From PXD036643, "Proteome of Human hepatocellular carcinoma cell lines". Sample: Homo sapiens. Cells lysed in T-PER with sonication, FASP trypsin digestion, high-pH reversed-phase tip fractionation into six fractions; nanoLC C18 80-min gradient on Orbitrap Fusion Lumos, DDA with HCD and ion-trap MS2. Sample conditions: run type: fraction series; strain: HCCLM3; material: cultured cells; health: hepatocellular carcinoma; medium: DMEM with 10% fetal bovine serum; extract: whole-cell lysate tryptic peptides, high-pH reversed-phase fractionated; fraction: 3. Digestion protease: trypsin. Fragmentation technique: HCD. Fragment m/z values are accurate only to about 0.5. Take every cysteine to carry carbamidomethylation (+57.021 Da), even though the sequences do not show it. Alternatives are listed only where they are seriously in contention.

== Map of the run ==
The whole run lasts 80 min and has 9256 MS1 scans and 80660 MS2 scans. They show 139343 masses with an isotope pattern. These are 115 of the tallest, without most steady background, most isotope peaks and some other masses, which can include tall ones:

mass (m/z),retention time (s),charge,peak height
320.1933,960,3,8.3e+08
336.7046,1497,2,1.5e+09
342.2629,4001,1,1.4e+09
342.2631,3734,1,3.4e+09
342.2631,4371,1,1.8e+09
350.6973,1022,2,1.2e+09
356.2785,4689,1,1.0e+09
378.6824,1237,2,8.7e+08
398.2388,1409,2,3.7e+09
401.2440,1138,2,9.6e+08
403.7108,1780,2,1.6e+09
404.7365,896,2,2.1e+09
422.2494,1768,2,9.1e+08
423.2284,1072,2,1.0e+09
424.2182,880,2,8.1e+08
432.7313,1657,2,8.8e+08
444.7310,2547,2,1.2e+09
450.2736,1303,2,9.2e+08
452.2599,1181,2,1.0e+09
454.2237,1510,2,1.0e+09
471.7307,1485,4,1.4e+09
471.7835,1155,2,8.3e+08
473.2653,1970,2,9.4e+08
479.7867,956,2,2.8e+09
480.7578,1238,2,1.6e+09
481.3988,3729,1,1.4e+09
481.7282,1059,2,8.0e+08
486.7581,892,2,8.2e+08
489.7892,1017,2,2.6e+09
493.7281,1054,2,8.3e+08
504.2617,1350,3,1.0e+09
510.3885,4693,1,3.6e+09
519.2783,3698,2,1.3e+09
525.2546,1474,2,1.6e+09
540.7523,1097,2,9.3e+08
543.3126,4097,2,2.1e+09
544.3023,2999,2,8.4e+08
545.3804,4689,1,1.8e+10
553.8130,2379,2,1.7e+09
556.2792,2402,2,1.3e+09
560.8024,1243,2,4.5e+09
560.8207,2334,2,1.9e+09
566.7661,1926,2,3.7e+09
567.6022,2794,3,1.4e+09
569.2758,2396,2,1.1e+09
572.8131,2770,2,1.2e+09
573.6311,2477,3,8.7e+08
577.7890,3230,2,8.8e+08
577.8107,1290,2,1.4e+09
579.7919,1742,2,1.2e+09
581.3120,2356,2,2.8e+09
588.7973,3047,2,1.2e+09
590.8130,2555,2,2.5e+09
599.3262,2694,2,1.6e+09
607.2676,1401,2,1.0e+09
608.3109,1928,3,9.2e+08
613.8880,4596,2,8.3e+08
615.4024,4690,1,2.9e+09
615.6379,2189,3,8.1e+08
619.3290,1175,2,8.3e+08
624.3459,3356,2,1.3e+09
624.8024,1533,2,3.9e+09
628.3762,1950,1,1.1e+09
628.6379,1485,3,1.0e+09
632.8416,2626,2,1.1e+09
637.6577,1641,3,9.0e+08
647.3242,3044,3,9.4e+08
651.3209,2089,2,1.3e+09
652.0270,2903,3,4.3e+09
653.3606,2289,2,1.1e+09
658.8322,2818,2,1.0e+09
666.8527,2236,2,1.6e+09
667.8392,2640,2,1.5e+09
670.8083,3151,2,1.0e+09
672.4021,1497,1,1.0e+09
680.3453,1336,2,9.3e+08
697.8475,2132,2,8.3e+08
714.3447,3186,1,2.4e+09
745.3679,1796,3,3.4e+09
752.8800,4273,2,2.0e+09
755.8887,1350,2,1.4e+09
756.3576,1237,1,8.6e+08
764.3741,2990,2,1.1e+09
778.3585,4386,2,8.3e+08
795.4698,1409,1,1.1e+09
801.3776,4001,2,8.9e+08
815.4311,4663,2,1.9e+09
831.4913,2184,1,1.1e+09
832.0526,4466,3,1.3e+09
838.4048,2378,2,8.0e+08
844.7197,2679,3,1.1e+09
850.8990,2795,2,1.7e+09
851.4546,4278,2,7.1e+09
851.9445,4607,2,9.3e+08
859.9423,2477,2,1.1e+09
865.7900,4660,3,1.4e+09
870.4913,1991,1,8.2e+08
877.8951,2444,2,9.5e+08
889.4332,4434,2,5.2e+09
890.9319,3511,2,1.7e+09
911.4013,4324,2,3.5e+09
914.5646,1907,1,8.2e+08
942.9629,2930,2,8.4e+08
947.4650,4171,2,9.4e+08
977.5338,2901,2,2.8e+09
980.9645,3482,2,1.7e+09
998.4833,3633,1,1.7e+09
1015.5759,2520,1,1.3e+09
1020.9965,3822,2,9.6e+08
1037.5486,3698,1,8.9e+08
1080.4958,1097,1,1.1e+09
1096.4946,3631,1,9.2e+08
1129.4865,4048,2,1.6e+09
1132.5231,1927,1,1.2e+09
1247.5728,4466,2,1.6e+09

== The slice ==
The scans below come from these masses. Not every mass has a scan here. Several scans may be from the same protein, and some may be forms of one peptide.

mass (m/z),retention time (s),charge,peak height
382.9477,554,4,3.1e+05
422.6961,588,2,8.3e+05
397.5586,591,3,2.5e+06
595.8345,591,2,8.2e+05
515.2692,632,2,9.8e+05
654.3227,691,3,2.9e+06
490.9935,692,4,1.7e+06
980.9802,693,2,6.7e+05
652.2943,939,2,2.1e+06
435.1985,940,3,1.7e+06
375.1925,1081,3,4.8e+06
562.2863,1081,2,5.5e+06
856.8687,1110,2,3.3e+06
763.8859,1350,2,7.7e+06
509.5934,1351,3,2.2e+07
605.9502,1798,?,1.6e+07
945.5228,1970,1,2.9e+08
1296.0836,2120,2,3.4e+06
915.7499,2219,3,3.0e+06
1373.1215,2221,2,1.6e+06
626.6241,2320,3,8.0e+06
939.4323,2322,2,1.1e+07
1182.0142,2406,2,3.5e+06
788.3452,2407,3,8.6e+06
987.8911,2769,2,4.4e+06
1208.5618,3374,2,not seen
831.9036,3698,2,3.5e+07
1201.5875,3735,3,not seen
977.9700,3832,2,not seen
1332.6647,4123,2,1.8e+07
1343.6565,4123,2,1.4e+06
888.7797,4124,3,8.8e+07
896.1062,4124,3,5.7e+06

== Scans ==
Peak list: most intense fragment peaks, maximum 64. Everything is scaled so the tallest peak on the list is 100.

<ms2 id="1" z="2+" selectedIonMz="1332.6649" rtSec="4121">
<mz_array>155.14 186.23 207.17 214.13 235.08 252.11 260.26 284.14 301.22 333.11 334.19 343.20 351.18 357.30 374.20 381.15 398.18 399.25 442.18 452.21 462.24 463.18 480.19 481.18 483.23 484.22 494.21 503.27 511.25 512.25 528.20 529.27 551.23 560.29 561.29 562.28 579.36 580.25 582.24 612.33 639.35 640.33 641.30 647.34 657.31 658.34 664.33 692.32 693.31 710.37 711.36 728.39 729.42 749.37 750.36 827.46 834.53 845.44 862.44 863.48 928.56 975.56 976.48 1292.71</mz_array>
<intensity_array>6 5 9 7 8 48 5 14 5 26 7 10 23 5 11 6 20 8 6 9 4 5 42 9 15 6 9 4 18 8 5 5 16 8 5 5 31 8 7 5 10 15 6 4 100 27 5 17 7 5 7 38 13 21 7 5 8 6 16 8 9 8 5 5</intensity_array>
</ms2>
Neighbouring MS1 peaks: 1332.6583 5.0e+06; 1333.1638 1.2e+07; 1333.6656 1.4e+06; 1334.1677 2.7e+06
Assignment: HNVEVLGILSDDVETDTVAPGENLK [firm, 99%]
From: a variant or close relative of Eukaryotic peptide chain release factor GTP-binding subunit ERF3B (GSPT2, Q8IYD1)
Fragment ions:
| m/z | ion |
|---|---|
| 235.08 | b2-NH3 |
| 252.11 | b2 |
| 260.26 | y2 |
| 333.11 | b3-H2O |
| 351.18 | b3 |
| 374.20 | y3 |
| 452.21 | a4 |
| 462.24 | b4-H2O |
| 463.18 | b4-NH3 |
| 480.19 | b4 |
| 481.18 | b4 M+1 |
| 503.27 | y4 |
| 551.23 | a5 |
| 560.29 | y5 |
| 579.36 | b5 |
| 580.25 | b5 M+1 |
| 639.35 | y6-H2O |
| 640.33 | y6-NH3 |
| 641.30 | y6-NH3 M+1 |
| 657.31 | y6 |
| 658.34 | y6 M+1 |
| 664.33 | a6 |
| 692.32 | b6 |
| 693.31 | b6 M+1 |
| 710.37 | y7-H2O |
| 711.36 | y7-NH3 |
| 728.39 | y7 |
| 729.42 | y7 M+1 |
| 749.37 | b7 |
| 750.36 | b7 M+1 |
| 827.46 | y8 |
| 834.53 | a8 |
| 845.44 | b8-NH3 |
| 862.44 | b8 |
| 863.48 | b8 M+1 |
| 928.56 | y9 |
| 975.56 | b9 |
| 976.48 | b9 M+1 |
| 1292.71 | b12 |

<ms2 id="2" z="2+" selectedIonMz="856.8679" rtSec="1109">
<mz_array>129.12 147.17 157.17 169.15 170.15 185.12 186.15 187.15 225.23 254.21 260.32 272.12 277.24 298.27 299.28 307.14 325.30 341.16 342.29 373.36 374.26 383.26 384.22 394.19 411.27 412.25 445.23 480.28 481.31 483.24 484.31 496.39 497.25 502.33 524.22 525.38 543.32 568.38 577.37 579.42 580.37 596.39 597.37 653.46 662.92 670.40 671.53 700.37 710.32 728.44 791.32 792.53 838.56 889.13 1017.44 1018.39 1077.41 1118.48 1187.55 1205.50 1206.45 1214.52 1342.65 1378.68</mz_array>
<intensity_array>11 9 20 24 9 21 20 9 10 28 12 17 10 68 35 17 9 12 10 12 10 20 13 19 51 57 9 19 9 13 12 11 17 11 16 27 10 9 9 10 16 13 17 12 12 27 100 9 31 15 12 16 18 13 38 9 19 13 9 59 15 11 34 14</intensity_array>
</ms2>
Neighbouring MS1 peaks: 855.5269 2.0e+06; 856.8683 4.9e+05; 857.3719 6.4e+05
Assignment: AISVHSTPEGCSSACK, carrying a sodium ion in place of a proton (+21.982 Da) at an undetermined site [good, 90%]
From: Insulin-like growth factor 2 mRNA-binding protein 1 (IGF2BP1, Q9NZI8)
Fragment ions:
| m/z | ion |
|---|---|
| 129.12 | y1-H2O |
| 147.17 | y1 |
| 157.17 | a2 |
| 185.12 | b2 |
| 254.21 | b3-H2O |
| 272.12 | b3 |
| 307.14 | y2 |
| 480.28 | a5 |
| 577.37 | b6-H2O |
| 671.53 | y12^2 |
| 1017.44 | y9 |
| 1018.39 | y9 M+1 |
| 1118.48 | y10 |
| 1205.50 | y11 |
| 1206.45 | y11 M+1 |
| 1342.65 | y12 |

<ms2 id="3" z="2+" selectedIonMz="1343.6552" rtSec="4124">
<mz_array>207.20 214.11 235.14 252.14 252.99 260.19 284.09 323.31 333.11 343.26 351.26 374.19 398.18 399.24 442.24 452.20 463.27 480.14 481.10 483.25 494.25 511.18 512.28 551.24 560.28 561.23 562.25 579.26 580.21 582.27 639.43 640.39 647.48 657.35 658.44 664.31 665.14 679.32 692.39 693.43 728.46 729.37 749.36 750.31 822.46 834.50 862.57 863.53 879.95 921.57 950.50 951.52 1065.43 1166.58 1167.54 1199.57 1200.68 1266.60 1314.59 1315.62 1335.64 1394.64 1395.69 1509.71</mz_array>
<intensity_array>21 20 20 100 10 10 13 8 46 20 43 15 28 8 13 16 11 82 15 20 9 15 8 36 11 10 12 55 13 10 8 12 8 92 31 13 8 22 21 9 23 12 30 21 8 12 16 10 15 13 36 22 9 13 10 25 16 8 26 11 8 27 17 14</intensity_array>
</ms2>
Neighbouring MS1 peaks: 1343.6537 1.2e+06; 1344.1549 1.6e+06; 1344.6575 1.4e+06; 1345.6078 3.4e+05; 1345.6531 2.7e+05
Against scan 1, the neutral mass is about 21.98 Da heavier. Recurring here: scan 1's b6, b7, b8, y2, y3, y5, y6 and y7.
Assignment: HNVEVLGILSDDVETDTVAPGENLK, carrying a sodium ion in place of a proton (+21.982 Da) at an undetermined site [good, 90%]
From: a variant or close relative of Eukaryotic peptide chain release factor GTP-binding subunit ERF3B (GSPT2, Q8IYD1)
Fragment ions:
| m/z | ion |
|---|---|
| 235.14 | b2-NH3 |
| 252.14 | b2 |
| 260.19 | y2 |
| 323.31 | a3 |
| 333.11 | b3-H2O |
| 351.26 | b3 |
| 374.19 | y3 |
| 452.20 | a4 |
| 463.27 | b4-NH3 |
| 480.14 | b4 |
| 481.10 | b4 M+1 |
| 551.24 | a5 |
| 560.28 | y5 |
| 562.25 | b5-NH3 |
| 579.26 | b5 |
| 580.21 | b5 M+1 |
| 657.35 | y6 |
| 658.44 | y6 M+1 |
| 664.31 | a6 |
| 692.39 | b6 |
| 693.43 | b6 M+1 |
| 728.46 | y7 |
| 729.37 | y7 M+1 |
| 749.36 | b7 |
| 834.50 | a8 |
| 862.57 | b8 |
| 863.53 | b8 M+1 |
| 879.95 | b16^2 |
| 1065.43 | y10 |
| 1166.58 | y11 |
| 1167.54 | y11 M+1 |
| 1335.64 | parent-NH3^2 |
| 1394.64 | y13 |
| 1395.69 | y13 M+1 |
| 1509.71 | y14 |

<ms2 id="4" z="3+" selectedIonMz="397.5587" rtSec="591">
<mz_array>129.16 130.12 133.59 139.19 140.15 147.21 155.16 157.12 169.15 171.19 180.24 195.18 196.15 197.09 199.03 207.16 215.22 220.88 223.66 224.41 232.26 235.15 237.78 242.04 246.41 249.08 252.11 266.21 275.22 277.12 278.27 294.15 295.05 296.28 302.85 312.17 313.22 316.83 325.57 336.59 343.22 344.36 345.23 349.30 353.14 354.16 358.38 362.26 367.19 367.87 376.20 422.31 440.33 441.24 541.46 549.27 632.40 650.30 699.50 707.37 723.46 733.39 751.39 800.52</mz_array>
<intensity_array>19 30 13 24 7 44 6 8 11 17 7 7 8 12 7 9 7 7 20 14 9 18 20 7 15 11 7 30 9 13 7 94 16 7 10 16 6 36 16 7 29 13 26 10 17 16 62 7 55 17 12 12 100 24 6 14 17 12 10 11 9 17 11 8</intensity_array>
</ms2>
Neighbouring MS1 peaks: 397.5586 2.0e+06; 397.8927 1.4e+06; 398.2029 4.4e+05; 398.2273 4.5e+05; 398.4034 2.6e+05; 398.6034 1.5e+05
Assignment: RHPTGTTPPVK [firm, 99%]
From: Paired amphipathic helix protein Sin3a (SIN3A, Q96ST3)
Fragment ions:
| m/z | ion |
|---|---|
| 129.16 | a1 or y1-H2O |
| 130.12 | y1-NH3 |
| 147.21 | y1 |
| 196.15 | b3^2 |
| 220.88 | y4^2 |
| 266.21 | a2 |
| 275.22 | b5^2 |
| 277.12 | b2-NH3 |
| 294.15 | b2 |
| 316.83 | b6-H2O^2 |
| 343.22 | y3 |
| 367.19 | b7-H2O^2 |
| 376.20 | b7^2 |
| 422.31 | y4-H2O |
| 440.33 | y4 |
| 441.24 | y4 M+1 |
| 541.46 | y5 |
| 549.27 | b5 |
| 650.30 | b6 |
| 699.50 | y7 |
| 751.39 | b7 |
| 800.52 | y8 |

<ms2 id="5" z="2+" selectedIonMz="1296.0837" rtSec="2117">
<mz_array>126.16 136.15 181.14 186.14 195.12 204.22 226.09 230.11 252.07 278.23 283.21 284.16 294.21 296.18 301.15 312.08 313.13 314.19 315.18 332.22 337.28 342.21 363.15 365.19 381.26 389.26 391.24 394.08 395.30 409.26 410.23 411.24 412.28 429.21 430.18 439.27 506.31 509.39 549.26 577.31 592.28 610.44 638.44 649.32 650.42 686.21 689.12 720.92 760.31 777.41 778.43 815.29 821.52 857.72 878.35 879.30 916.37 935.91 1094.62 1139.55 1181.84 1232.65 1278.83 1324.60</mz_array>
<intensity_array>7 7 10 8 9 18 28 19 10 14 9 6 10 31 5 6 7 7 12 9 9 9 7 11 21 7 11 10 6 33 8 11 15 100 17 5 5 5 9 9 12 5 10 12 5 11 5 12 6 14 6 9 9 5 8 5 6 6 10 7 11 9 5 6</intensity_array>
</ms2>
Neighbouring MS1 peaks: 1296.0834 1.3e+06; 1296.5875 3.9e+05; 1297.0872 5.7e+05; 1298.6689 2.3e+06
Assignment: TQPPTLPAGSGSNDETCTGAGYPQGK [good, 90%]
From: Eukaryotic peptide chain release factor GTP-binding subunit ERF3B (GSPT2, Q8IYD1)
Fragment ions:
| m/z | ion |
|---|---|
| 136.15 | Y immonium |
| 186.14 | y2-H2O |
| 204.22 | y2 |
| 230.11 | b2 |
| 314.19 | y3-H2O |
| 315.18 | y3-NH3 |
| 332.22 | y3 |
| 411.24 | y4-H2O |
| 412.28 | y4-NH3 |
| 429.21 | y4 |
| 430.18 | y4 M+1 |
| 592.28 | y5 |
| 610.44 | a6 |
| 638.44 | b6 |
| 649.32 | y6 |
| 650.42 | y6 M+1 |
| 760.31 | y8-NH3 |
| 777.41 | y8 |
| 821.52 | y16^2 |
| 878.35 | y9 |
| 879.30 | y9 M+1 |
| 1094.62 | b12 |
| 1139.55 | y11 |
| 1181.84 | y24^2 |

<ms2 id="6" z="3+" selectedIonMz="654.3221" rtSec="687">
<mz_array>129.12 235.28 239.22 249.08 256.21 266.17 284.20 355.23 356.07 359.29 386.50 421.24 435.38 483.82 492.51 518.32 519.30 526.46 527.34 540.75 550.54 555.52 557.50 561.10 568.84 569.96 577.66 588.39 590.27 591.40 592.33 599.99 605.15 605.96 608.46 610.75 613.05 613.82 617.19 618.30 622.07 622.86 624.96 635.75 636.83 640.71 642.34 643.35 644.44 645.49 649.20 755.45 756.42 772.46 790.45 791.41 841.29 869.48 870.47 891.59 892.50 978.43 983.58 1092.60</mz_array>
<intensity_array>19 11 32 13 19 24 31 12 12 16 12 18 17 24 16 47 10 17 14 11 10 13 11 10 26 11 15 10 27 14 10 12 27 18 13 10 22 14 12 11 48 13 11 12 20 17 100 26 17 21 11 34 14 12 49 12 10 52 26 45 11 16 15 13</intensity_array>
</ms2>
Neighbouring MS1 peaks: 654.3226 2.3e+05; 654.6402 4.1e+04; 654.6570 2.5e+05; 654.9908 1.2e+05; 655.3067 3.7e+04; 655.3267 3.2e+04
Assignment: VRPSSDLNNSTGQSPHHK [firm, 99%]
From: MAP/microtubule affinity-regulating kinase 3 (MARK3, P27448)
Fragment ions:
| m/z | ion |
|---|---|
| 239.22 | b2-NH3 |
| 256.21 | b2 |
| 266.17 | y2-H2O |
| 284.20 | y2 |
| 421.24 | y3 |
| 435.38 | b8^2 |
| 492.51 | b9^2 |
| 518.32 | y4 |
| 519.30 | y4 M+1 |
| 642.34 | b6 |
| 643.35 | b6 M+1 |
| 755.45 | b7 |
| 756.42 | b7 M+1 |
| 772.46 | y7-H2O |
| 790.45 | y7 |
| 791.41 | y7 M+1 |
| 869.48 | b8 |
| 870.47 | b8 M+1 |
| 891.59 | y8 |
| 892.50 | y8 M+1 |
| 978.43 | y9 |
| 983.58 | b9 |
| 1092.60 | y10 |

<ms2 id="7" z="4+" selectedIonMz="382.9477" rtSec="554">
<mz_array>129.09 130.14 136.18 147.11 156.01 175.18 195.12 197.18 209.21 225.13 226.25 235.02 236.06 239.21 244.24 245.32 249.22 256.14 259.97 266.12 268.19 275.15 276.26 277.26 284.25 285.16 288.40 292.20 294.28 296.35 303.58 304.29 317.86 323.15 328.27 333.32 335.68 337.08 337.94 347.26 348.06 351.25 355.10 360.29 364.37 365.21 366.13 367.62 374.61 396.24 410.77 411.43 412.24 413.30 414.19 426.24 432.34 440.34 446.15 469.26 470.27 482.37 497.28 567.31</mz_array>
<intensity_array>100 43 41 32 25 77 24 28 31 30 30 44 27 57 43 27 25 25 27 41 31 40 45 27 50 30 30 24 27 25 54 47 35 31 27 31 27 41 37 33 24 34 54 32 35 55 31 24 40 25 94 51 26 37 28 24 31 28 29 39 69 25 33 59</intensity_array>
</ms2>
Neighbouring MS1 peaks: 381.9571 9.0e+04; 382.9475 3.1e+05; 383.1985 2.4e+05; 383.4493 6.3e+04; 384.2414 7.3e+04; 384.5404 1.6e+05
Assignment: VRPSGHEGAAPGHTR [firm, 99%]
From: Phosphoribosylformylglycinamidine synthase (PFAS, O15067)
Fragment ions:
| m/z | ion |
|---|---|
| 175.18 | y1 |
| 249.22 | b5^2 |
| 256.14 | b2 |
| 276.26 | y2 |
| 396.24 | y3-NH3 |
| 410.77 | b8^2 |
| 413.30 | y3 |
| 440.34 | b4 |
| 470.27 | y4 |
| 497.28 | b5 |
| 567.31 | y5 |

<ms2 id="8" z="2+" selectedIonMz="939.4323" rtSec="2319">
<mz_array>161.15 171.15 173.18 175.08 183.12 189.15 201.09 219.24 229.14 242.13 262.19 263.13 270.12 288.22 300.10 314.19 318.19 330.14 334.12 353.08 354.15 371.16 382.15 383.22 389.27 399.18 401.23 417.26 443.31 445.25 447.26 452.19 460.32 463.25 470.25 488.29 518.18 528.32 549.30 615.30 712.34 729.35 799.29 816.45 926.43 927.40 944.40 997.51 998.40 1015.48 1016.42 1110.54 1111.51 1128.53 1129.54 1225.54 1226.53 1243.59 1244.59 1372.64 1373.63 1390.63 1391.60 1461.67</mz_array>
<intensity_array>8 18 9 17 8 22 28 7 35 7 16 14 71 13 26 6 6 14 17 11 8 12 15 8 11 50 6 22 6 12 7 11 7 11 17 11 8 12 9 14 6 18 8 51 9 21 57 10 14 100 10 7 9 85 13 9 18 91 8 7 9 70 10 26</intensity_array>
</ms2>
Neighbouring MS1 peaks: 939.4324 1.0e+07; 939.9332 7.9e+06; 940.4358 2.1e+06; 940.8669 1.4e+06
Assignment: STVEAFDLAQSNSEHSR [firm, 99%]
From: Phosphoribosylformylglycinamidine synthase (PFAS, O15067)
Fragment ions:
| m/z | ion |
|---|---|
| 161.15 | a2 |
| 171.15 | b2-H2O |
| 175.08 | y1 |
| 189.15 | b2 |
| 262.19 | y2 |
| 270.12 | b3-H2O |
| 288.22 | b3 |
| 382.15 | y3-NH3 |
| 389.27 | a4 |
| 399.18 | y3 or b4-H2O |
| 417.26 | b4 |
| 460.32 | a5 |
| 470.25 | b5-H2O |
| 488.29 | b5 |
| 528.32 | y4 |
| 615.30 | y5 |
| 712.34 | y6-NH3 |
| 729.35 | y6 |
| 799.29 | y7-NH3 |
| 816.45 | y7 |
| 926.43 | y8-H2O |
| 927.40 | y8-NH3 |
| 944.40 | y8 |
| 997.51 | y9-H2O |
| 998.40 | y9-NH3 |
| 1015.48 | y9 |
| 1016.42 | y9 M+1 |
| 1110.54 | y10-H2O |
| 1111.51 | y10-NH3 |
| 1128.53 | y10 |
| 1129.54 | y10 M+1 |
| 1225.54 | y11-H2O |
| 1226.53 | y11-NH3 |
| 1243.59 | y11 |
| 1244.59 | y11 M+1 |
| 1372.64 | y12-H2O |
| 1373.63 | y12-NH3 |
| 1390.63 | y12 |
| 1391.60 | y12 M+1 |
| 1461.67 | y13 or b14-H2O |

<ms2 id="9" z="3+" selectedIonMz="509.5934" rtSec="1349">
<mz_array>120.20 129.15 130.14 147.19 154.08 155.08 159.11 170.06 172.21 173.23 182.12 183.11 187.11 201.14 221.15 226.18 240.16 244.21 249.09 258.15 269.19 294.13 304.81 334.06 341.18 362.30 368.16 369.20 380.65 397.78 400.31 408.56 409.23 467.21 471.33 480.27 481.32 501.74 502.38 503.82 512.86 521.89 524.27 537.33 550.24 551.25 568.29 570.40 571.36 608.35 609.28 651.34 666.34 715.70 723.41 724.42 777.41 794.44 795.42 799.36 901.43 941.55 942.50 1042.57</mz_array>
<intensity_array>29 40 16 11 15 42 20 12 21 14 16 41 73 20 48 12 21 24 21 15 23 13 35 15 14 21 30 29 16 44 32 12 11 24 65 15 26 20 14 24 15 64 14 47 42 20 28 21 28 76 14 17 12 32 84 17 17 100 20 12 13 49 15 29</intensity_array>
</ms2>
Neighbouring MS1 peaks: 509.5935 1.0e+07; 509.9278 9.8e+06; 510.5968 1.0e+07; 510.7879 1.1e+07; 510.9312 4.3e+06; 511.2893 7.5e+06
Assignment: QAGEVTFADAHRPK [firm, 99%]
From: Serine/arginine-rich splicing factor 5 (SRSF5, Q13243)
Fragment ions:
| m/z | ion |
|---|---|
| 120.20 | F immonium |
| 129.15 | y1-H2O |
| 147.19 | y1 |
| 172.21 | a2 |
| 182.12 | b2-H2O |
| 183.11 | b2-NH3 |
| 226.18 | y2-H2O |
| 240.16 | b3-NH3 |
| 244.21 | y2 |
| 269.19 | y4^2 |
| 304.81 | y5^2 |
| 362.30 | y6^2 |
| 368.16 | b4-H2O |
| 397.78 | y7^2 |
| 400.31 | y3 |
| 467.21 | b5-H2O or y13^3 |
| 471.33 | y8^2 |
| 503.82 | parent-H2O^3 |
| 521.89 | y9^2 |
| 537.33 | y4 |
| 568.29 | b6-H2O |
| 571.36 | y10^2 |
| 608.35 | y5 |
| 609.28 | y5 M+1 |
| 723.41 | y6 |
| 724.42 | y6 M+1 |
| 777.41 | y7-NH3 |
| 794.44 | y7 |
| 795.42 | y7 M+1 |
| 901.43 | b9-H2O |
| 941.55 | y8 |
| 942.50 | y8 M+1 |
| 1042.57 | y9 |

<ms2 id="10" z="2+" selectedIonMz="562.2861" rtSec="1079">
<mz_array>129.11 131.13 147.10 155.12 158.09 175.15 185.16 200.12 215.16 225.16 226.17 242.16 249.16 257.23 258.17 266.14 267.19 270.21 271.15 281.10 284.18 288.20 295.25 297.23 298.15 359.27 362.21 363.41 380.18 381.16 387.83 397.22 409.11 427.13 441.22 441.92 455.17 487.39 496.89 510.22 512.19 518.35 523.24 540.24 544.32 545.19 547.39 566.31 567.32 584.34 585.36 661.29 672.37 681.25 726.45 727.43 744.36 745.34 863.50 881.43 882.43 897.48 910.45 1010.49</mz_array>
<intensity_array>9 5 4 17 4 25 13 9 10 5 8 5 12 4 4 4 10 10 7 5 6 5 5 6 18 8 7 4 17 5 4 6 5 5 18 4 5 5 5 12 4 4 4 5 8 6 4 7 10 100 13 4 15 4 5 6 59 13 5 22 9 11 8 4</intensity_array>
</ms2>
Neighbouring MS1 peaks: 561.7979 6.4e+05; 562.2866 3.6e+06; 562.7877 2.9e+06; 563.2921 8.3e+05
Assignment: LEHCPQALR [firm, 99%]
From: Integrator complex assembly factor BRAT1 (BRAT1, Q6PJG6)
Fragment ions:
| m/z | ion |
|---|---|
| 158.09 | y1-NH3 |
| 175.15 | y1 |
| 215.16 | a2 |
| 225.16 | b2-H2O |
| 270.21 | y2-H2O |
| 288.20 | y2 |
| 359.27 | y3 |
| 362.21 | b3-H2O |
| 380.18 | b3 |
| 381.16 | b3 M+1 |
| 441.22 | y7^2 |
| 487.39 | y4 |
| 512.19 | a4 |
| 540.24 | b4 |
| 566.31 | y5-H2O |
| 567.32 | y5-NH3 |
| 584.34 | y5 |
| 585.36 | y5 M+1 |
| 727.43 | y6-NH3 |
| 744.36 | y6 |
| 745.34 | y6 M+1 |
| 881.43 | y7 |
| 882.43 | y7 M+1 |
| 1010.49 | y8 |

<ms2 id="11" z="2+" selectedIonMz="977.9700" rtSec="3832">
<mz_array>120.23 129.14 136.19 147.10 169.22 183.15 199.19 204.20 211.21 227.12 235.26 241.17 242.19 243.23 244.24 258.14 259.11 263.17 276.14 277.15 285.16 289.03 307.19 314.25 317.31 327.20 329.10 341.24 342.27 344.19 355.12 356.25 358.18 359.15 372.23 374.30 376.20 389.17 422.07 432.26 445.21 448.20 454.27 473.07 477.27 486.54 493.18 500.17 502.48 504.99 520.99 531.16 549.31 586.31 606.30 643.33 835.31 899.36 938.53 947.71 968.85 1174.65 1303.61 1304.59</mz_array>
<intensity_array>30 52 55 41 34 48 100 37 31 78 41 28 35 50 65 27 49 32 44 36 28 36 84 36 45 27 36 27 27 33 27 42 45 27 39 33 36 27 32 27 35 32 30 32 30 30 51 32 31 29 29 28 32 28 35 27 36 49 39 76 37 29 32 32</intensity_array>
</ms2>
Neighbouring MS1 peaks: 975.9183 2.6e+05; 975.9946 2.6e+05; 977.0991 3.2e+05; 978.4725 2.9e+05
Assignment: ILEEFDVEEQSSTMLGK [good, 90%]
From: Pyridine nucleotide-disulfide oxidoreductase domain-containing protein 1 (PYROXD1, Q8WU10)
Fragment ions:
| m/z | ion |
|---|---|
| 120.23 | F immonium |
| 129.14 | y1-H2O |
| 147.10 | y1 |
| 199.19 | a2 |
| 204.20 | y2 |
| 227.12 | b2 |
| 317.31 | y3 |
| 356.25 | b3 |
| 448.20 | y4 |
| 549.31 | y5 |
| 968.85 | parent-H2O^2 |

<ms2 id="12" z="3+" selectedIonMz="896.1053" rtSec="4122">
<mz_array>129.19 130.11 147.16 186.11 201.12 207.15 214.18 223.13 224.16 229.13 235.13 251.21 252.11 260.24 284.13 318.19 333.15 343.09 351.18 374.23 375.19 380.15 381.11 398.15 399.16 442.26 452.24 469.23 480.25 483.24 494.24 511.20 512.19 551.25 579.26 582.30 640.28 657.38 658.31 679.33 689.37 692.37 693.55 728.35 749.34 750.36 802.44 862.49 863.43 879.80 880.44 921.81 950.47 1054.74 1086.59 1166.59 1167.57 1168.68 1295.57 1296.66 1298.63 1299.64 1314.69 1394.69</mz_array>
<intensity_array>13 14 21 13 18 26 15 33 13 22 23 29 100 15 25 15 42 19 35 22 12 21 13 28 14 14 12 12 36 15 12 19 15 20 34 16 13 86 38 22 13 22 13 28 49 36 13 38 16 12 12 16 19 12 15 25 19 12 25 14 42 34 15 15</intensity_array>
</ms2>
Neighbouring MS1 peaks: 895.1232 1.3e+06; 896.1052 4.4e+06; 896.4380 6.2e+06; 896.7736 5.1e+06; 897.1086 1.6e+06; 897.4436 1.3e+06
Same neutral mass as scan 3, at another charge and at about the same time. Recurring here: that scan's b8, b16^2, y2, y3, y6, y7, y11 and y13.
Assignment: HNVEVLGILSDDVETDTVAPGENLK and a sodium ion in place of a proton (+21.982 Da), position not fixed by the fragments [good, 90%]
From: a variant or close relative of Eukaryotic peptide chain release factor GTP-binding subunit ERF3B (GSPT2, Q8IYD1)
Fragment ions:
| m/z | ion |
|---|---|
| 129.19 | y1-H2O |
| 130.11 | y1-NH3 |
| 147.16 | y1 |
| 235.13 | b2-NH3 |
| 252.11 | b2 |
| 260.24 | y2 |
| 333.15 | b3-H2O |
| 351.18 | b3 |
| 374.23 | y3 |
| 452.24 | a4 |
| 480.25 | b4 |
| 551.25 | a5 |
| 579.26 | b5 |
| 640.28 | y6-NH3 |
| 657.38 | y6 |
| 658.31 | y6 M+1 |
| 692.37 | b6 |
| 728.35 | y7 |
| 749.34 | b7 |
| 802.44 | b15-H2O^2 |
| 862.49 | b8 |
| 863.43 | b8 M+1 |
| 879.80 | b16^2 |
| 1054.74 | y20^2 |
| 1166.59 | y11 |
| 1167.57 | y11 M+1 |
| 1295.57 | y12 |
| 1296.66 | y12 M+1 |
| 1394.69 | y13 |

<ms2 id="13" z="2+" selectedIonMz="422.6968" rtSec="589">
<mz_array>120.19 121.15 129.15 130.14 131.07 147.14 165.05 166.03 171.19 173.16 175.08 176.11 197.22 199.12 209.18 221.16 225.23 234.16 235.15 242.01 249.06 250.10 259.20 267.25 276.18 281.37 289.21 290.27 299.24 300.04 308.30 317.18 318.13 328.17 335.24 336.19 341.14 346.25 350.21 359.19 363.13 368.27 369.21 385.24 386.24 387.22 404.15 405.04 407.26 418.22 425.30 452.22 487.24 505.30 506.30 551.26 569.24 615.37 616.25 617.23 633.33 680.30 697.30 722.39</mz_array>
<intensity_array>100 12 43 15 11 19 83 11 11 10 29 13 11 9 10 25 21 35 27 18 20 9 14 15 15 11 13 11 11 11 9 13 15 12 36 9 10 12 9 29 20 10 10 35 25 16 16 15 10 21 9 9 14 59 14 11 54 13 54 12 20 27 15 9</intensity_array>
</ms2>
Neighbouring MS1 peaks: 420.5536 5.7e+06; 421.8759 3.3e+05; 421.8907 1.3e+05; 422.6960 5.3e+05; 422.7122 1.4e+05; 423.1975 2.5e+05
Assignment: FQSM(ox)TSK [firm, 99%]
From: Serine incorporator 3 (SERINC3, Q13530)
Fragment ions:
| m/z | ion |
|---|---|
| 129.15 | y1-H2O |
| 147.14 | y1 |
| 234.16 | y2 |
| 259.20 | b2-NH3 |
| 276.18 | b2 |
| 317.18 | y3-H2O |
| 335.24 | y3 |
| 346.25 | b3-NH3 |
| 363.13 | b3 |
| 551.26 | y5-H2O |
| 569.24 | y5 |
| 680.30 | b6-H2O or y6-NH3 |
| 697.30 | y6 |

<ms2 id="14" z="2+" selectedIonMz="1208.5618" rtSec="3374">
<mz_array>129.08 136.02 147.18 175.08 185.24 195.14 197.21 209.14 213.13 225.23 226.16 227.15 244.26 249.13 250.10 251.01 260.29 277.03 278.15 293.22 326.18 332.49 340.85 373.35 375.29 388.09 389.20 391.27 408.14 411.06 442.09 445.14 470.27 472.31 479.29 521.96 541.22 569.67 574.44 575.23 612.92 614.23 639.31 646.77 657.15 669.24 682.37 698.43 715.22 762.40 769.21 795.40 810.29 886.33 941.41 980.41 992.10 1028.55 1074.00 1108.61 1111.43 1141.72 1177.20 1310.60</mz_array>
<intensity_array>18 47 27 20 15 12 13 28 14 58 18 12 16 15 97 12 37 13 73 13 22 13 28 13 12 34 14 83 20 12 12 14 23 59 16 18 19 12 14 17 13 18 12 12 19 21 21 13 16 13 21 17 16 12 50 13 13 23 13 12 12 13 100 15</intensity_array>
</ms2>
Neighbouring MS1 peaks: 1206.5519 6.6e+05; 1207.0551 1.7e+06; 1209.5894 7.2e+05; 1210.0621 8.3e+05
Assignment: NYIYEDAYDKLSPENEPDLK [firm, 99%]
From: Ubiquitin-protein ligase E3C (UBE3C, Q15386)
Fragment ions:
| m/z | ion |
|---|---|
| 129.08 | y1-H2O |
| 136.02 | Y immonium |
| 147.18 | y1 |
| 250.10 | a2 |
| 260.29 | y2 |
| 278.15 | b2 |
| 375.29 | y3 |
| 391.27 | b3 |
| 472.31 | y4 |
| 698.43 | y6-NH3 |
| 941.41 | y8 |
| 1028.55 | y9 |
| 1141.72 | y10 |

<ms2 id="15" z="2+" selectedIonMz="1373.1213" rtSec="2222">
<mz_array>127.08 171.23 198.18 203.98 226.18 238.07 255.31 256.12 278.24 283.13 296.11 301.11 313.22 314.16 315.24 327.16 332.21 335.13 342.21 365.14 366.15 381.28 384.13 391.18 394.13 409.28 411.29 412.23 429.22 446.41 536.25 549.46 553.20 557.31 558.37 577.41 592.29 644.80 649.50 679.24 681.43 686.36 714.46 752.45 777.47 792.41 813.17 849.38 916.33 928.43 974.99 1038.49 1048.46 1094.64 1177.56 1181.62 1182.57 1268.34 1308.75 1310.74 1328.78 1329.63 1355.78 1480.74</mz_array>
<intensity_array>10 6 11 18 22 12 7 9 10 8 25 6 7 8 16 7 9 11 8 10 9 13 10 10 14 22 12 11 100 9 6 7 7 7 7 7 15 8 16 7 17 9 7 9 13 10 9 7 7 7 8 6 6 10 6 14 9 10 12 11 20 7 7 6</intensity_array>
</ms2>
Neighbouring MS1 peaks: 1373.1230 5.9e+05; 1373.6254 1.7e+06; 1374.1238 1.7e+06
Compared with scan 5, this peptide measures about 154.08 Da heavier. Recurring here: that scan's y2, y3, y4, y5, y6, y8 and y24^2. Moved by the same mass: scan 5's b2 to 384.13 (b4 here), b6 to 792.41 (b8 here).
Assignment: GPTQPPTLPAGSGSNDETCTGAGYPQGK [good, 90%]
From: Eukaryotic peptide chain release factor GTP-binding subunit ERF3B (GSPT2, Q8IYD1)
Fragment ions:
| m/z | ion |
|---|---|
| 127.08 | a2 |
| 203.98 | y2 |
| 238.07 | b3-H2O |
| 256.12 | b3 |
| 314.16 | y3-H2O |
| 315.24 | y3-NH3 |
| 332.21 | y3 |
| 384.13 | b4 |
| 411.29 | y4-H2O |
| 429.22 | y4 |
| 592.29 | y5 |
| 649.50 | y6 |
| 679.24 | b7 |
| 777.47 | y8 |
| 792.41 | b8 |
| 1038.49 | y10 |
| 1181.62 | y24^2 |

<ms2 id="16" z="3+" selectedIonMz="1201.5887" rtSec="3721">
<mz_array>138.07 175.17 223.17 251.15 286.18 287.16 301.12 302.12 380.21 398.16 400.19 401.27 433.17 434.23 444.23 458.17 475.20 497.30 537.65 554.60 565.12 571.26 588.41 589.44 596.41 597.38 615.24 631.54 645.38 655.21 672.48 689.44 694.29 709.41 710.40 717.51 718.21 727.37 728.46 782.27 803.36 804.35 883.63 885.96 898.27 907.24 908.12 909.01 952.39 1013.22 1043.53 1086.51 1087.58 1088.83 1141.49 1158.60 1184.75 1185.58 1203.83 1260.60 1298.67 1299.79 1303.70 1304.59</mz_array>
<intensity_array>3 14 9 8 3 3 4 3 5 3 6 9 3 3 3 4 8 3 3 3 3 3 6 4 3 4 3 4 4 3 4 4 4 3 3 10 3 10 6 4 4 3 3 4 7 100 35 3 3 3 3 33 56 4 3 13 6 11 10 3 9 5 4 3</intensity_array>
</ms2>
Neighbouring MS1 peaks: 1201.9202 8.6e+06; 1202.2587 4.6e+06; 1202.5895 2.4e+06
Assignment: HSVIQN(deam)GKENSTIPDQRTPVASTHSISSAATPDR [speculative, 25%] or HSVIQNGKEN(deam)STIPDQRTPVASTHSISSAATPDR [speculative, 10%] or HLQEHRLGLTPEATNASLLGCMEDLSVNGQRR [speculative, 5%]
From: MAP/microtubule affinity-regulating kinase 3 (MARK3, P27448), if the peptide is right
Fragment ions, assuming the first:
| m/z | ion |
|---|---|
| 175.17 | y1 |
| 717.51 | y7 |
| 1141.49 | y11 |

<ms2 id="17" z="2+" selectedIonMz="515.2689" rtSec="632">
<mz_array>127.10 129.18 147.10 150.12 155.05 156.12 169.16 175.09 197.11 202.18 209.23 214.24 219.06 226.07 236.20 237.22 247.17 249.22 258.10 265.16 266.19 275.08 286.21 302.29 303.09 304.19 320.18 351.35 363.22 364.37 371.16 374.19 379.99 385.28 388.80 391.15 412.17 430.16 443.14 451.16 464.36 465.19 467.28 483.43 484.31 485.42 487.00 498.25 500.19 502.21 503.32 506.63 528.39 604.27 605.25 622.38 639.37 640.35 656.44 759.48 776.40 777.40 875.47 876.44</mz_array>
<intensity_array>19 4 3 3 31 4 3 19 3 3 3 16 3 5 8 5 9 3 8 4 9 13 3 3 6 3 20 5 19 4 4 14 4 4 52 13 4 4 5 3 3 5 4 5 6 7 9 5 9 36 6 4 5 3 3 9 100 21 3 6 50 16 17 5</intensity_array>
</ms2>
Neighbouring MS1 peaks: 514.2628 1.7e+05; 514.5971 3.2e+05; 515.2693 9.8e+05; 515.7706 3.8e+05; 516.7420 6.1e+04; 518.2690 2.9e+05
Assignment: GPVHHQAQR [firm, 99%]
From: ELAV-like protein 1 (ELAVL1, Q15717)
Fragment ions:
| m/z | ion |
|---|---|
| 127.10 | a2 |
| 155.05 | b2 |
| 175.09 | y1 |
| 226.07 | a3 |
| 236.20 | b3-H2O |
| 286.21 | y2-NH3 |
| 303.09 | y2 |
| 320.18 | y5^2 |
| 363.22 | a4 |
| 374.19 | y3 |
| 388.80 | y6^2 |
| 391.15 | b4 |
| 487.00 | y8^2 |
| 502.21 | y4 |
| 503.32 | y4 M+1 |
| 528.39 | b5 |
| 622.38 | y5-NH3 |
| 639.37 | y5 |
| 640.35 | y5 M+1 |
| 656.44 | b6 |
| 776.40 | y6 |
| 777.40 | y6 M+1 |
| 875.47 | y7 |
| 876.44 | y7 M+1 |

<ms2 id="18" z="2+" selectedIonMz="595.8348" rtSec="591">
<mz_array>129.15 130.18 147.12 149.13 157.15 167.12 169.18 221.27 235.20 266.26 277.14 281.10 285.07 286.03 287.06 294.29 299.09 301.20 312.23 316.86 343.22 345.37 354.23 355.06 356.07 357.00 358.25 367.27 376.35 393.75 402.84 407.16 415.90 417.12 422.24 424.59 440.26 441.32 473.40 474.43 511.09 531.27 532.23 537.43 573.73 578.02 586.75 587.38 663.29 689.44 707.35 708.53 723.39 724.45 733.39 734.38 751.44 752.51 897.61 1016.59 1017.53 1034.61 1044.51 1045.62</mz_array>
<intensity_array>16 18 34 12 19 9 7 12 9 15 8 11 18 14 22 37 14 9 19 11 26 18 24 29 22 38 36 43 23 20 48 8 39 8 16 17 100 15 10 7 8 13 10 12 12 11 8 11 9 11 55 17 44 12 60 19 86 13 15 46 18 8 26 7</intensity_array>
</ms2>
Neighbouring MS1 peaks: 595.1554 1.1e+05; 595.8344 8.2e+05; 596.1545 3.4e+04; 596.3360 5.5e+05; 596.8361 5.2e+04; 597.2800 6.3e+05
Same neutral mass as scan 4, at another charge and at about the same time. Recurring here: that scan's b2, b7, b7^2, y1, y3 and y4.
Assignment: RHPTGTTPPVK [firm, 99%]
From: Paired amphipathic helix protein Sin3a (SIN3A, Q96ST3)
Fragment ions:
| m/z | ion |
|---|---|
| 129.15 | a1 |
| 147.12 | y1 |
| 266.26 | a2 |
| 277.14 | b2-NH3 |
| 294.29 | b2 |
| 343.22 | y3 |
| 376.35 | b7^2 |
| 422.24 | y4-H2O |
| 440.26 | y4 |
| 441.32 | y4 M+1 |
| 473.40 | b9^2 |
| 531.27 | b5-H2O |
| 586.75 | parent-H2O^2 |
| 733.39 | b7-H2O |
| 751.44 | b7 |
| 752.51 | b7 M+1 |
| 897.61 | y9 |
| 1034.61 | y10 |
| 1044.51 | b10 |
| 1045.62 | b10 M+1 |

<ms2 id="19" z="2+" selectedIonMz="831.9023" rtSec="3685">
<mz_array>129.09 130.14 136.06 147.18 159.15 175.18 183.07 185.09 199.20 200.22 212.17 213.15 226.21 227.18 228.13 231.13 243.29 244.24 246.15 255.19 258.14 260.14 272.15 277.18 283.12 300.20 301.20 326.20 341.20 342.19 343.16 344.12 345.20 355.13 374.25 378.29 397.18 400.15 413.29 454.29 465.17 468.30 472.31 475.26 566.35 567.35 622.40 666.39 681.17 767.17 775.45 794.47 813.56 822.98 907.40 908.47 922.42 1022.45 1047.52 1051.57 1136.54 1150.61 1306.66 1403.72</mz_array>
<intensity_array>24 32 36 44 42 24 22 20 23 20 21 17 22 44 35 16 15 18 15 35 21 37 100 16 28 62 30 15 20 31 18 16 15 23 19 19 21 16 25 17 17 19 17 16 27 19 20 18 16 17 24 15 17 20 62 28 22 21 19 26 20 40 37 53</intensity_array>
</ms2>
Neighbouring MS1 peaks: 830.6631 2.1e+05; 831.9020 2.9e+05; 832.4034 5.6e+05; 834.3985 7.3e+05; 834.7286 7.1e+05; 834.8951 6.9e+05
Assignment: LNEGVVEFASYGDLK and a sodium ion in place of a proton (+21.982 Da), position not fixed by the fragments [good, 90%] or WLLLNDPEDTSSGSK with an M+1 precursor [speculative, 5%]
More than one sequence is compatible with the scan.
From: Serine/arginine-rich splicing factor 5 (SRSF5, Q13243)
Fragment ions, assuming the first:
| m/z | ion |
|---|---|
| 129.09 | y1-H2O |
| 130.14 | y1-NH3 |
| 136.06 | Y immonium |
| 147.18 | y1 |
| 243.29 | y2-NH3 |
| 260.14 | y2 |
| 397.18 | b4-NH3 or y3 |
| 454.29 | y4 |
| 775.45 | y7 |
| 822.98 | parent-H2O^2 |
| 922.42 | y8 |
| 1051.57 | y9 |
| 1150.61 | y10 |
| 1306.66 | y12 |
| 1403.72 | b13 |

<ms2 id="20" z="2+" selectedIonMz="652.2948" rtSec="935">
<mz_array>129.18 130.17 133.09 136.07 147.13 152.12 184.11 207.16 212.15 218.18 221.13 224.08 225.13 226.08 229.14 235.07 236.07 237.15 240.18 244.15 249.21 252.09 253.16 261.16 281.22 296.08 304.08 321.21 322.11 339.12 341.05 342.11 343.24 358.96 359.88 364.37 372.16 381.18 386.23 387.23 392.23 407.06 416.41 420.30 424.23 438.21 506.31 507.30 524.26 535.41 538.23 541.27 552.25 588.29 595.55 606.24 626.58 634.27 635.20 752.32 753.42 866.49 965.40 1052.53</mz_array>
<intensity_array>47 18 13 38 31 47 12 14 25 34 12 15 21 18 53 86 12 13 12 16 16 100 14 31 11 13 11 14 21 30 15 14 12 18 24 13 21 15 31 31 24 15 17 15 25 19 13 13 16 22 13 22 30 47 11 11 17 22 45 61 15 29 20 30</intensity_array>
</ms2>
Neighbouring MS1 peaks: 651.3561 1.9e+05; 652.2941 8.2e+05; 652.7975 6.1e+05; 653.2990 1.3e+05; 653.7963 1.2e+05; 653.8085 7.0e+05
Assignment: NHSVNPNCYAK [firm, 99%]
From: Histone-lysine N-methyltransferase EZH2 (EZH2, Q15910) (or a close relative)
Fragment ions:
| m/z | ion |
|---|---|
| 129.18 | y1-H2O |
| 136.07 | Y immonium |
| 147.13 | y1 |
| 218.18 | y2 |
| 224.08 | a2 |
| 235.07 | b2-NH3 |
| 252.09 | b2 |
| 321.21 | b3-H2O |
| 322.11 | b3-NH3 |
| 339.12 | b3 |
| 381.18 | y3 |
| 420.30 | b4-H2O |
| 438.21 | b4 |
| 524.26 | y4-NH3 or a5 |
| 541.27 | y4 |
| 552.25 | b5 |
| 752.32 | y6 |
| 753.42 | y6 M+1 |
| 866.49 | y7 |
| 965.40 | y8 |
| 1052.53 | y9 |

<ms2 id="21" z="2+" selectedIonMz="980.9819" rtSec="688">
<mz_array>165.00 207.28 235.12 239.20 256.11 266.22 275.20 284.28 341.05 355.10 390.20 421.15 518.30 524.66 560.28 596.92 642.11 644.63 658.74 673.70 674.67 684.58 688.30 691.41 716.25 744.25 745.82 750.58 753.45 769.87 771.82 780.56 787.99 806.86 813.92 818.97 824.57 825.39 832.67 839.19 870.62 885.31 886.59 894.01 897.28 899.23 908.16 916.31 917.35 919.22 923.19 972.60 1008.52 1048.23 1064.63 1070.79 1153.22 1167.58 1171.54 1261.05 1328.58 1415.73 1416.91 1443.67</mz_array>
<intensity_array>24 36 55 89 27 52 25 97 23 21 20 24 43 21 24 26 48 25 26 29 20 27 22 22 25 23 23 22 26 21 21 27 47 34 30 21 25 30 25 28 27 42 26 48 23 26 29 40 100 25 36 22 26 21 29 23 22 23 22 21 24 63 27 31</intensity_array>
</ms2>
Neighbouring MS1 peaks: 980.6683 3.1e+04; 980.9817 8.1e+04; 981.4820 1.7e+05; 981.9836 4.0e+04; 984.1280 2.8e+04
The same neutral mass as scan 6, in a different charge state and at about the same time. Shared peaks include that scan's b2, b6, y2, y3 and y4.
Assignment: VRPSSDLNNSTGQSPHHK [good, 90%]
From: MAP/microtubule affinity-regulating kinase 3 (MARK3, P27448)
Fragment ions:
| m/z | ion |
|---|---|
| 239.20 | b2-NH3 |
| 256.11 | b2 |
| 266.22 | y2-H2O |
| 284.28 | y2 |
| 421.15 | y3 |
| 518.30 | y4 |
| 642.11 | b6 |
| 716.25 | y6-NH3 |
| 908.16 | b17^2 |
| 1171.54 | b11 |
| 1443.67 | b14 |

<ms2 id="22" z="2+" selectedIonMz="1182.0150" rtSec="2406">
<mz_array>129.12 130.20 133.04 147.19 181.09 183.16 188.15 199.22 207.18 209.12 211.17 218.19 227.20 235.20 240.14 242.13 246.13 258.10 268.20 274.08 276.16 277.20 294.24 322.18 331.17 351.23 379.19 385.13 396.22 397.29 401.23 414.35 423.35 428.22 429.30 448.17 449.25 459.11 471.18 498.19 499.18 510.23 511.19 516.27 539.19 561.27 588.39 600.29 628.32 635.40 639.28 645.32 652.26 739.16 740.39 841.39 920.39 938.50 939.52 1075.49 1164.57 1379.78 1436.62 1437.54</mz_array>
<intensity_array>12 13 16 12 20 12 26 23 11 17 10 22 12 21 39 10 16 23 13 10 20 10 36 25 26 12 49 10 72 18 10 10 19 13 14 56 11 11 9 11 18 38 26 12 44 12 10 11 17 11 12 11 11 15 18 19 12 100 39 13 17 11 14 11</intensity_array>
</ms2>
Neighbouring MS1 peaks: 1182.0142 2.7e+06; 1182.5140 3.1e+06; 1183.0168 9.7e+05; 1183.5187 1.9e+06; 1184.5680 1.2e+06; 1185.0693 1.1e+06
Assignment: EPLGCLQEGSGCHPTTESFEK [firm, 99%]
From: tRNA-splicing endonuclease subunit Sen2 (TSEN2, Q8NCE0)
Fragment ions:
| m/z | ion |
|---|---|
| 129.12 | y1-H2O |
| 147.19 | y1 |
| 199.22 | a2 |
| 209.12 | b2-H2O |
| 227.20 | b2 |
| 276.16 | y2 |
| 322.18 | b3-H2O |
| 379.19 | b4-H2O |
| 397.29 | b4 |
| 423.35 | y3 |
| 510.23 | y4 |
| 539.19 | b5-H2O |
| 639.28 | y5 |
| 652.26 | b6-H2O |
| 740.39 | y6 |
| 841.39 | y7 |
| 938.50 | y8 |
| 939.52 | y8 M+1 |
| 1075.49 | y9 |
| 1379.78 | y12 |
| 1436.62 | y13 |
| 1437.54 | y13 M+1 |

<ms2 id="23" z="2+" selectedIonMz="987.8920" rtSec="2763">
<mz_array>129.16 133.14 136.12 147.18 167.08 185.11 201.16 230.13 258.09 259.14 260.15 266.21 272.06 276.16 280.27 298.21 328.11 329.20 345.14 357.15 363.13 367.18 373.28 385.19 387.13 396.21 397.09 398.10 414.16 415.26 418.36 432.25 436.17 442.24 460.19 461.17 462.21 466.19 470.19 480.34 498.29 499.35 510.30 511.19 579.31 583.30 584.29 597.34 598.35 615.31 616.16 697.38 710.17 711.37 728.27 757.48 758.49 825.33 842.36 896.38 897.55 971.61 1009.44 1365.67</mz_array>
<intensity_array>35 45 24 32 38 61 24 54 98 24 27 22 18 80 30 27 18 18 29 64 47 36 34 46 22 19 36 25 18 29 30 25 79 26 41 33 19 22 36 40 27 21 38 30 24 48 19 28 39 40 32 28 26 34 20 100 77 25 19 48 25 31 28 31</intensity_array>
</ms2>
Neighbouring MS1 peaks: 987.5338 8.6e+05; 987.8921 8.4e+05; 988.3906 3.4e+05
Assignment: CDSSCPCVIAQNFCEK [firm, 99%]
From: Histone-lysine N-methyltransferase EZH2 (EZH2, Q15910)
Fragment ions:
| m/z | ion |
|---|---|
| 129.16 | y1-H2O |
| 133.14 | a1 |
| 147.18 | y1 |
| 258.09 | b2-H2O |
| 276.16 | y2 |
| 345.14 | b3-H2O |
| 363.13 | b3 |
| 432.25 | b4-H2O |
| 436.17 | y3 |
| 583.30 | y4 |
| 584.29 | y4 M+1 |
| 697.38 | y5 |
| 825.33 | y6 |
| 896.38 | y7 |
| 897.55 | y7 M+1 |
| 1009.44 | y8 |
| 1365.67 | y11 |

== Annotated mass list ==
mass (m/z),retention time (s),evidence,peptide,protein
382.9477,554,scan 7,VRPSGHEGAAPGHTR,PFAS
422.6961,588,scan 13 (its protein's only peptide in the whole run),FQSM(ox)TSK,SERINC3 (rests on one peptide)
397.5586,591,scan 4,RHPTGTTPPVK,SIN3A
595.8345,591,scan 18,RHPTGTTPPVK,SIN3A
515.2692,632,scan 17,GPVHHQAQR,ELAVL1
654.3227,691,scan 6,VRPSSDLNNSTGQSPHHK,MARK3
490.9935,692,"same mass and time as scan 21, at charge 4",VRPSSDLNNSTGQSPHHK,MARK3
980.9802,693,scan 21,VRPSSDLNNSTGQSPHHK,MARK3
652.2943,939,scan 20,NHSVNPNCYAK,EZH2 (or a close relative)
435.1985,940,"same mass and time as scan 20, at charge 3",NHSVNPNCYAK,EZH2 (or a close relative)
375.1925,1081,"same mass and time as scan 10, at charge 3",LEHCPQALR,BRAT1
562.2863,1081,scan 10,LEHCPQALR,BRAT1
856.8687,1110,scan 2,AISVHSTPEGCSSACK + a sodium ion in place of a proton (+21.982 Da) (site open),IGF2BP1
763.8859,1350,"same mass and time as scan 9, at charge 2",QAGEVTFADAHRPK,SRSF5
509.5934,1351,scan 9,QAGEVTFADAHRPK,SRSF5
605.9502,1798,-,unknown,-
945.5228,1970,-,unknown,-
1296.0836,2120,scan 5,TQPPTLPAGSGSNDETCTGAGYPQGK,GSPT2
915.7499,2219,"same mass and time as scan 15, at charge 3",GPTQPPTLPAGSGSNDETCTGAGYPQGK,GSPT2
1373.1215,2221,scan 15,GPTQPPTLPAGSGSNDETCTGAGYPQGK,GSPT2
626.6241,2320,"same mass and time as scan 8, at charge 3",STVEAFDLAQSNSEHSR,PFAS
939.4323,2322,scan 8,STVEAFDLAQSNSEHSR,PFAS
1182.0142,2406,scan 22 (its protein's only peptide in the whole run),EPLGCLQEGSGCHPTTESFEK,TSEN2 (rests on one peptide)
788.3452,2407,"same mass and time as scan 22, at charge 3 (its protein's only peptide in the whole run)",EPLGCLQEGSGCHPTTESFEK,TSEN2 (rests on one peptide)
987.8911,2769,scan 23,CDSSCPCVIAQNFCEK,EZH2
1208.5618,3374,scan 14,NYIYEDAYDKLSPENEPDLK,UBE3C
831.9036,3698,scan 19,LNEGVVEFASYGDLK with a sodium ion in place of a proton (+21.982 Da); the site is not settled,SRSF5
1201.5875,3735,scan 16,HSVIQN(deam)GKENSTIPDQRTPVASTHSISSAATPDR (only a guess),"MARK3, if the peptide is right"
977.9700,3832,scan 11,ILEEFDVEEQSSTMLGK,PYROXD1
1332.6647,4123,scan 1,HNVEVLGILSDDVETDTVAPGENLK,a variant or close relative of GSPT2
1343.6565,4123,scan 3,HNVEVLGILSDDVETDTVAPGENLK with a sodium ion in place of a proton (+21.982 Da) (unlocalised),a variant or close relative of GSPT2
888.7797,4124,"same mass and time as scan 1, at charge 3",HNVEVLGILSDDVETDTVAPGENLK,a variant or close relative of GSPT2
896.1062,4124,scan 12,"HNVEVLGILSDDVETDTVAPGENLK, carrying a sodium ion in place of a proton (+21.982 Da) at an undetermined site",a variant or close relative of GSPT2

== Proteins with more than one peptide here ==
- Scans 1, 3, 5, 12 and 15: 3 peptides of Eukaryotic peptide chain release factor GTP-binding subunit ERF3B (GSPT2, Q8IYD1) or of its close relatives.
- Scans 7 and 8: 2 peptides of Phosphoribosylformylglycinamidine synthase (PFAS, O15067). These scans cover residues 9-23 and 215-231 of its 1338 residues.
- Scans 9 and 19: 2 peptides of Serine/arginine-rich splicing factor 5 (SRSF5, Q13243). These scans cover residues 130-158 of its 272 residues.
- Scans 20 and 23: 2 peptides of Histone-lysine N-methyltransferase EZH2 (EZH2, Q15910). These scans cover residues 530-545 and 688-698 of its 746 residues. 1 of the peptides could also come from a close relative.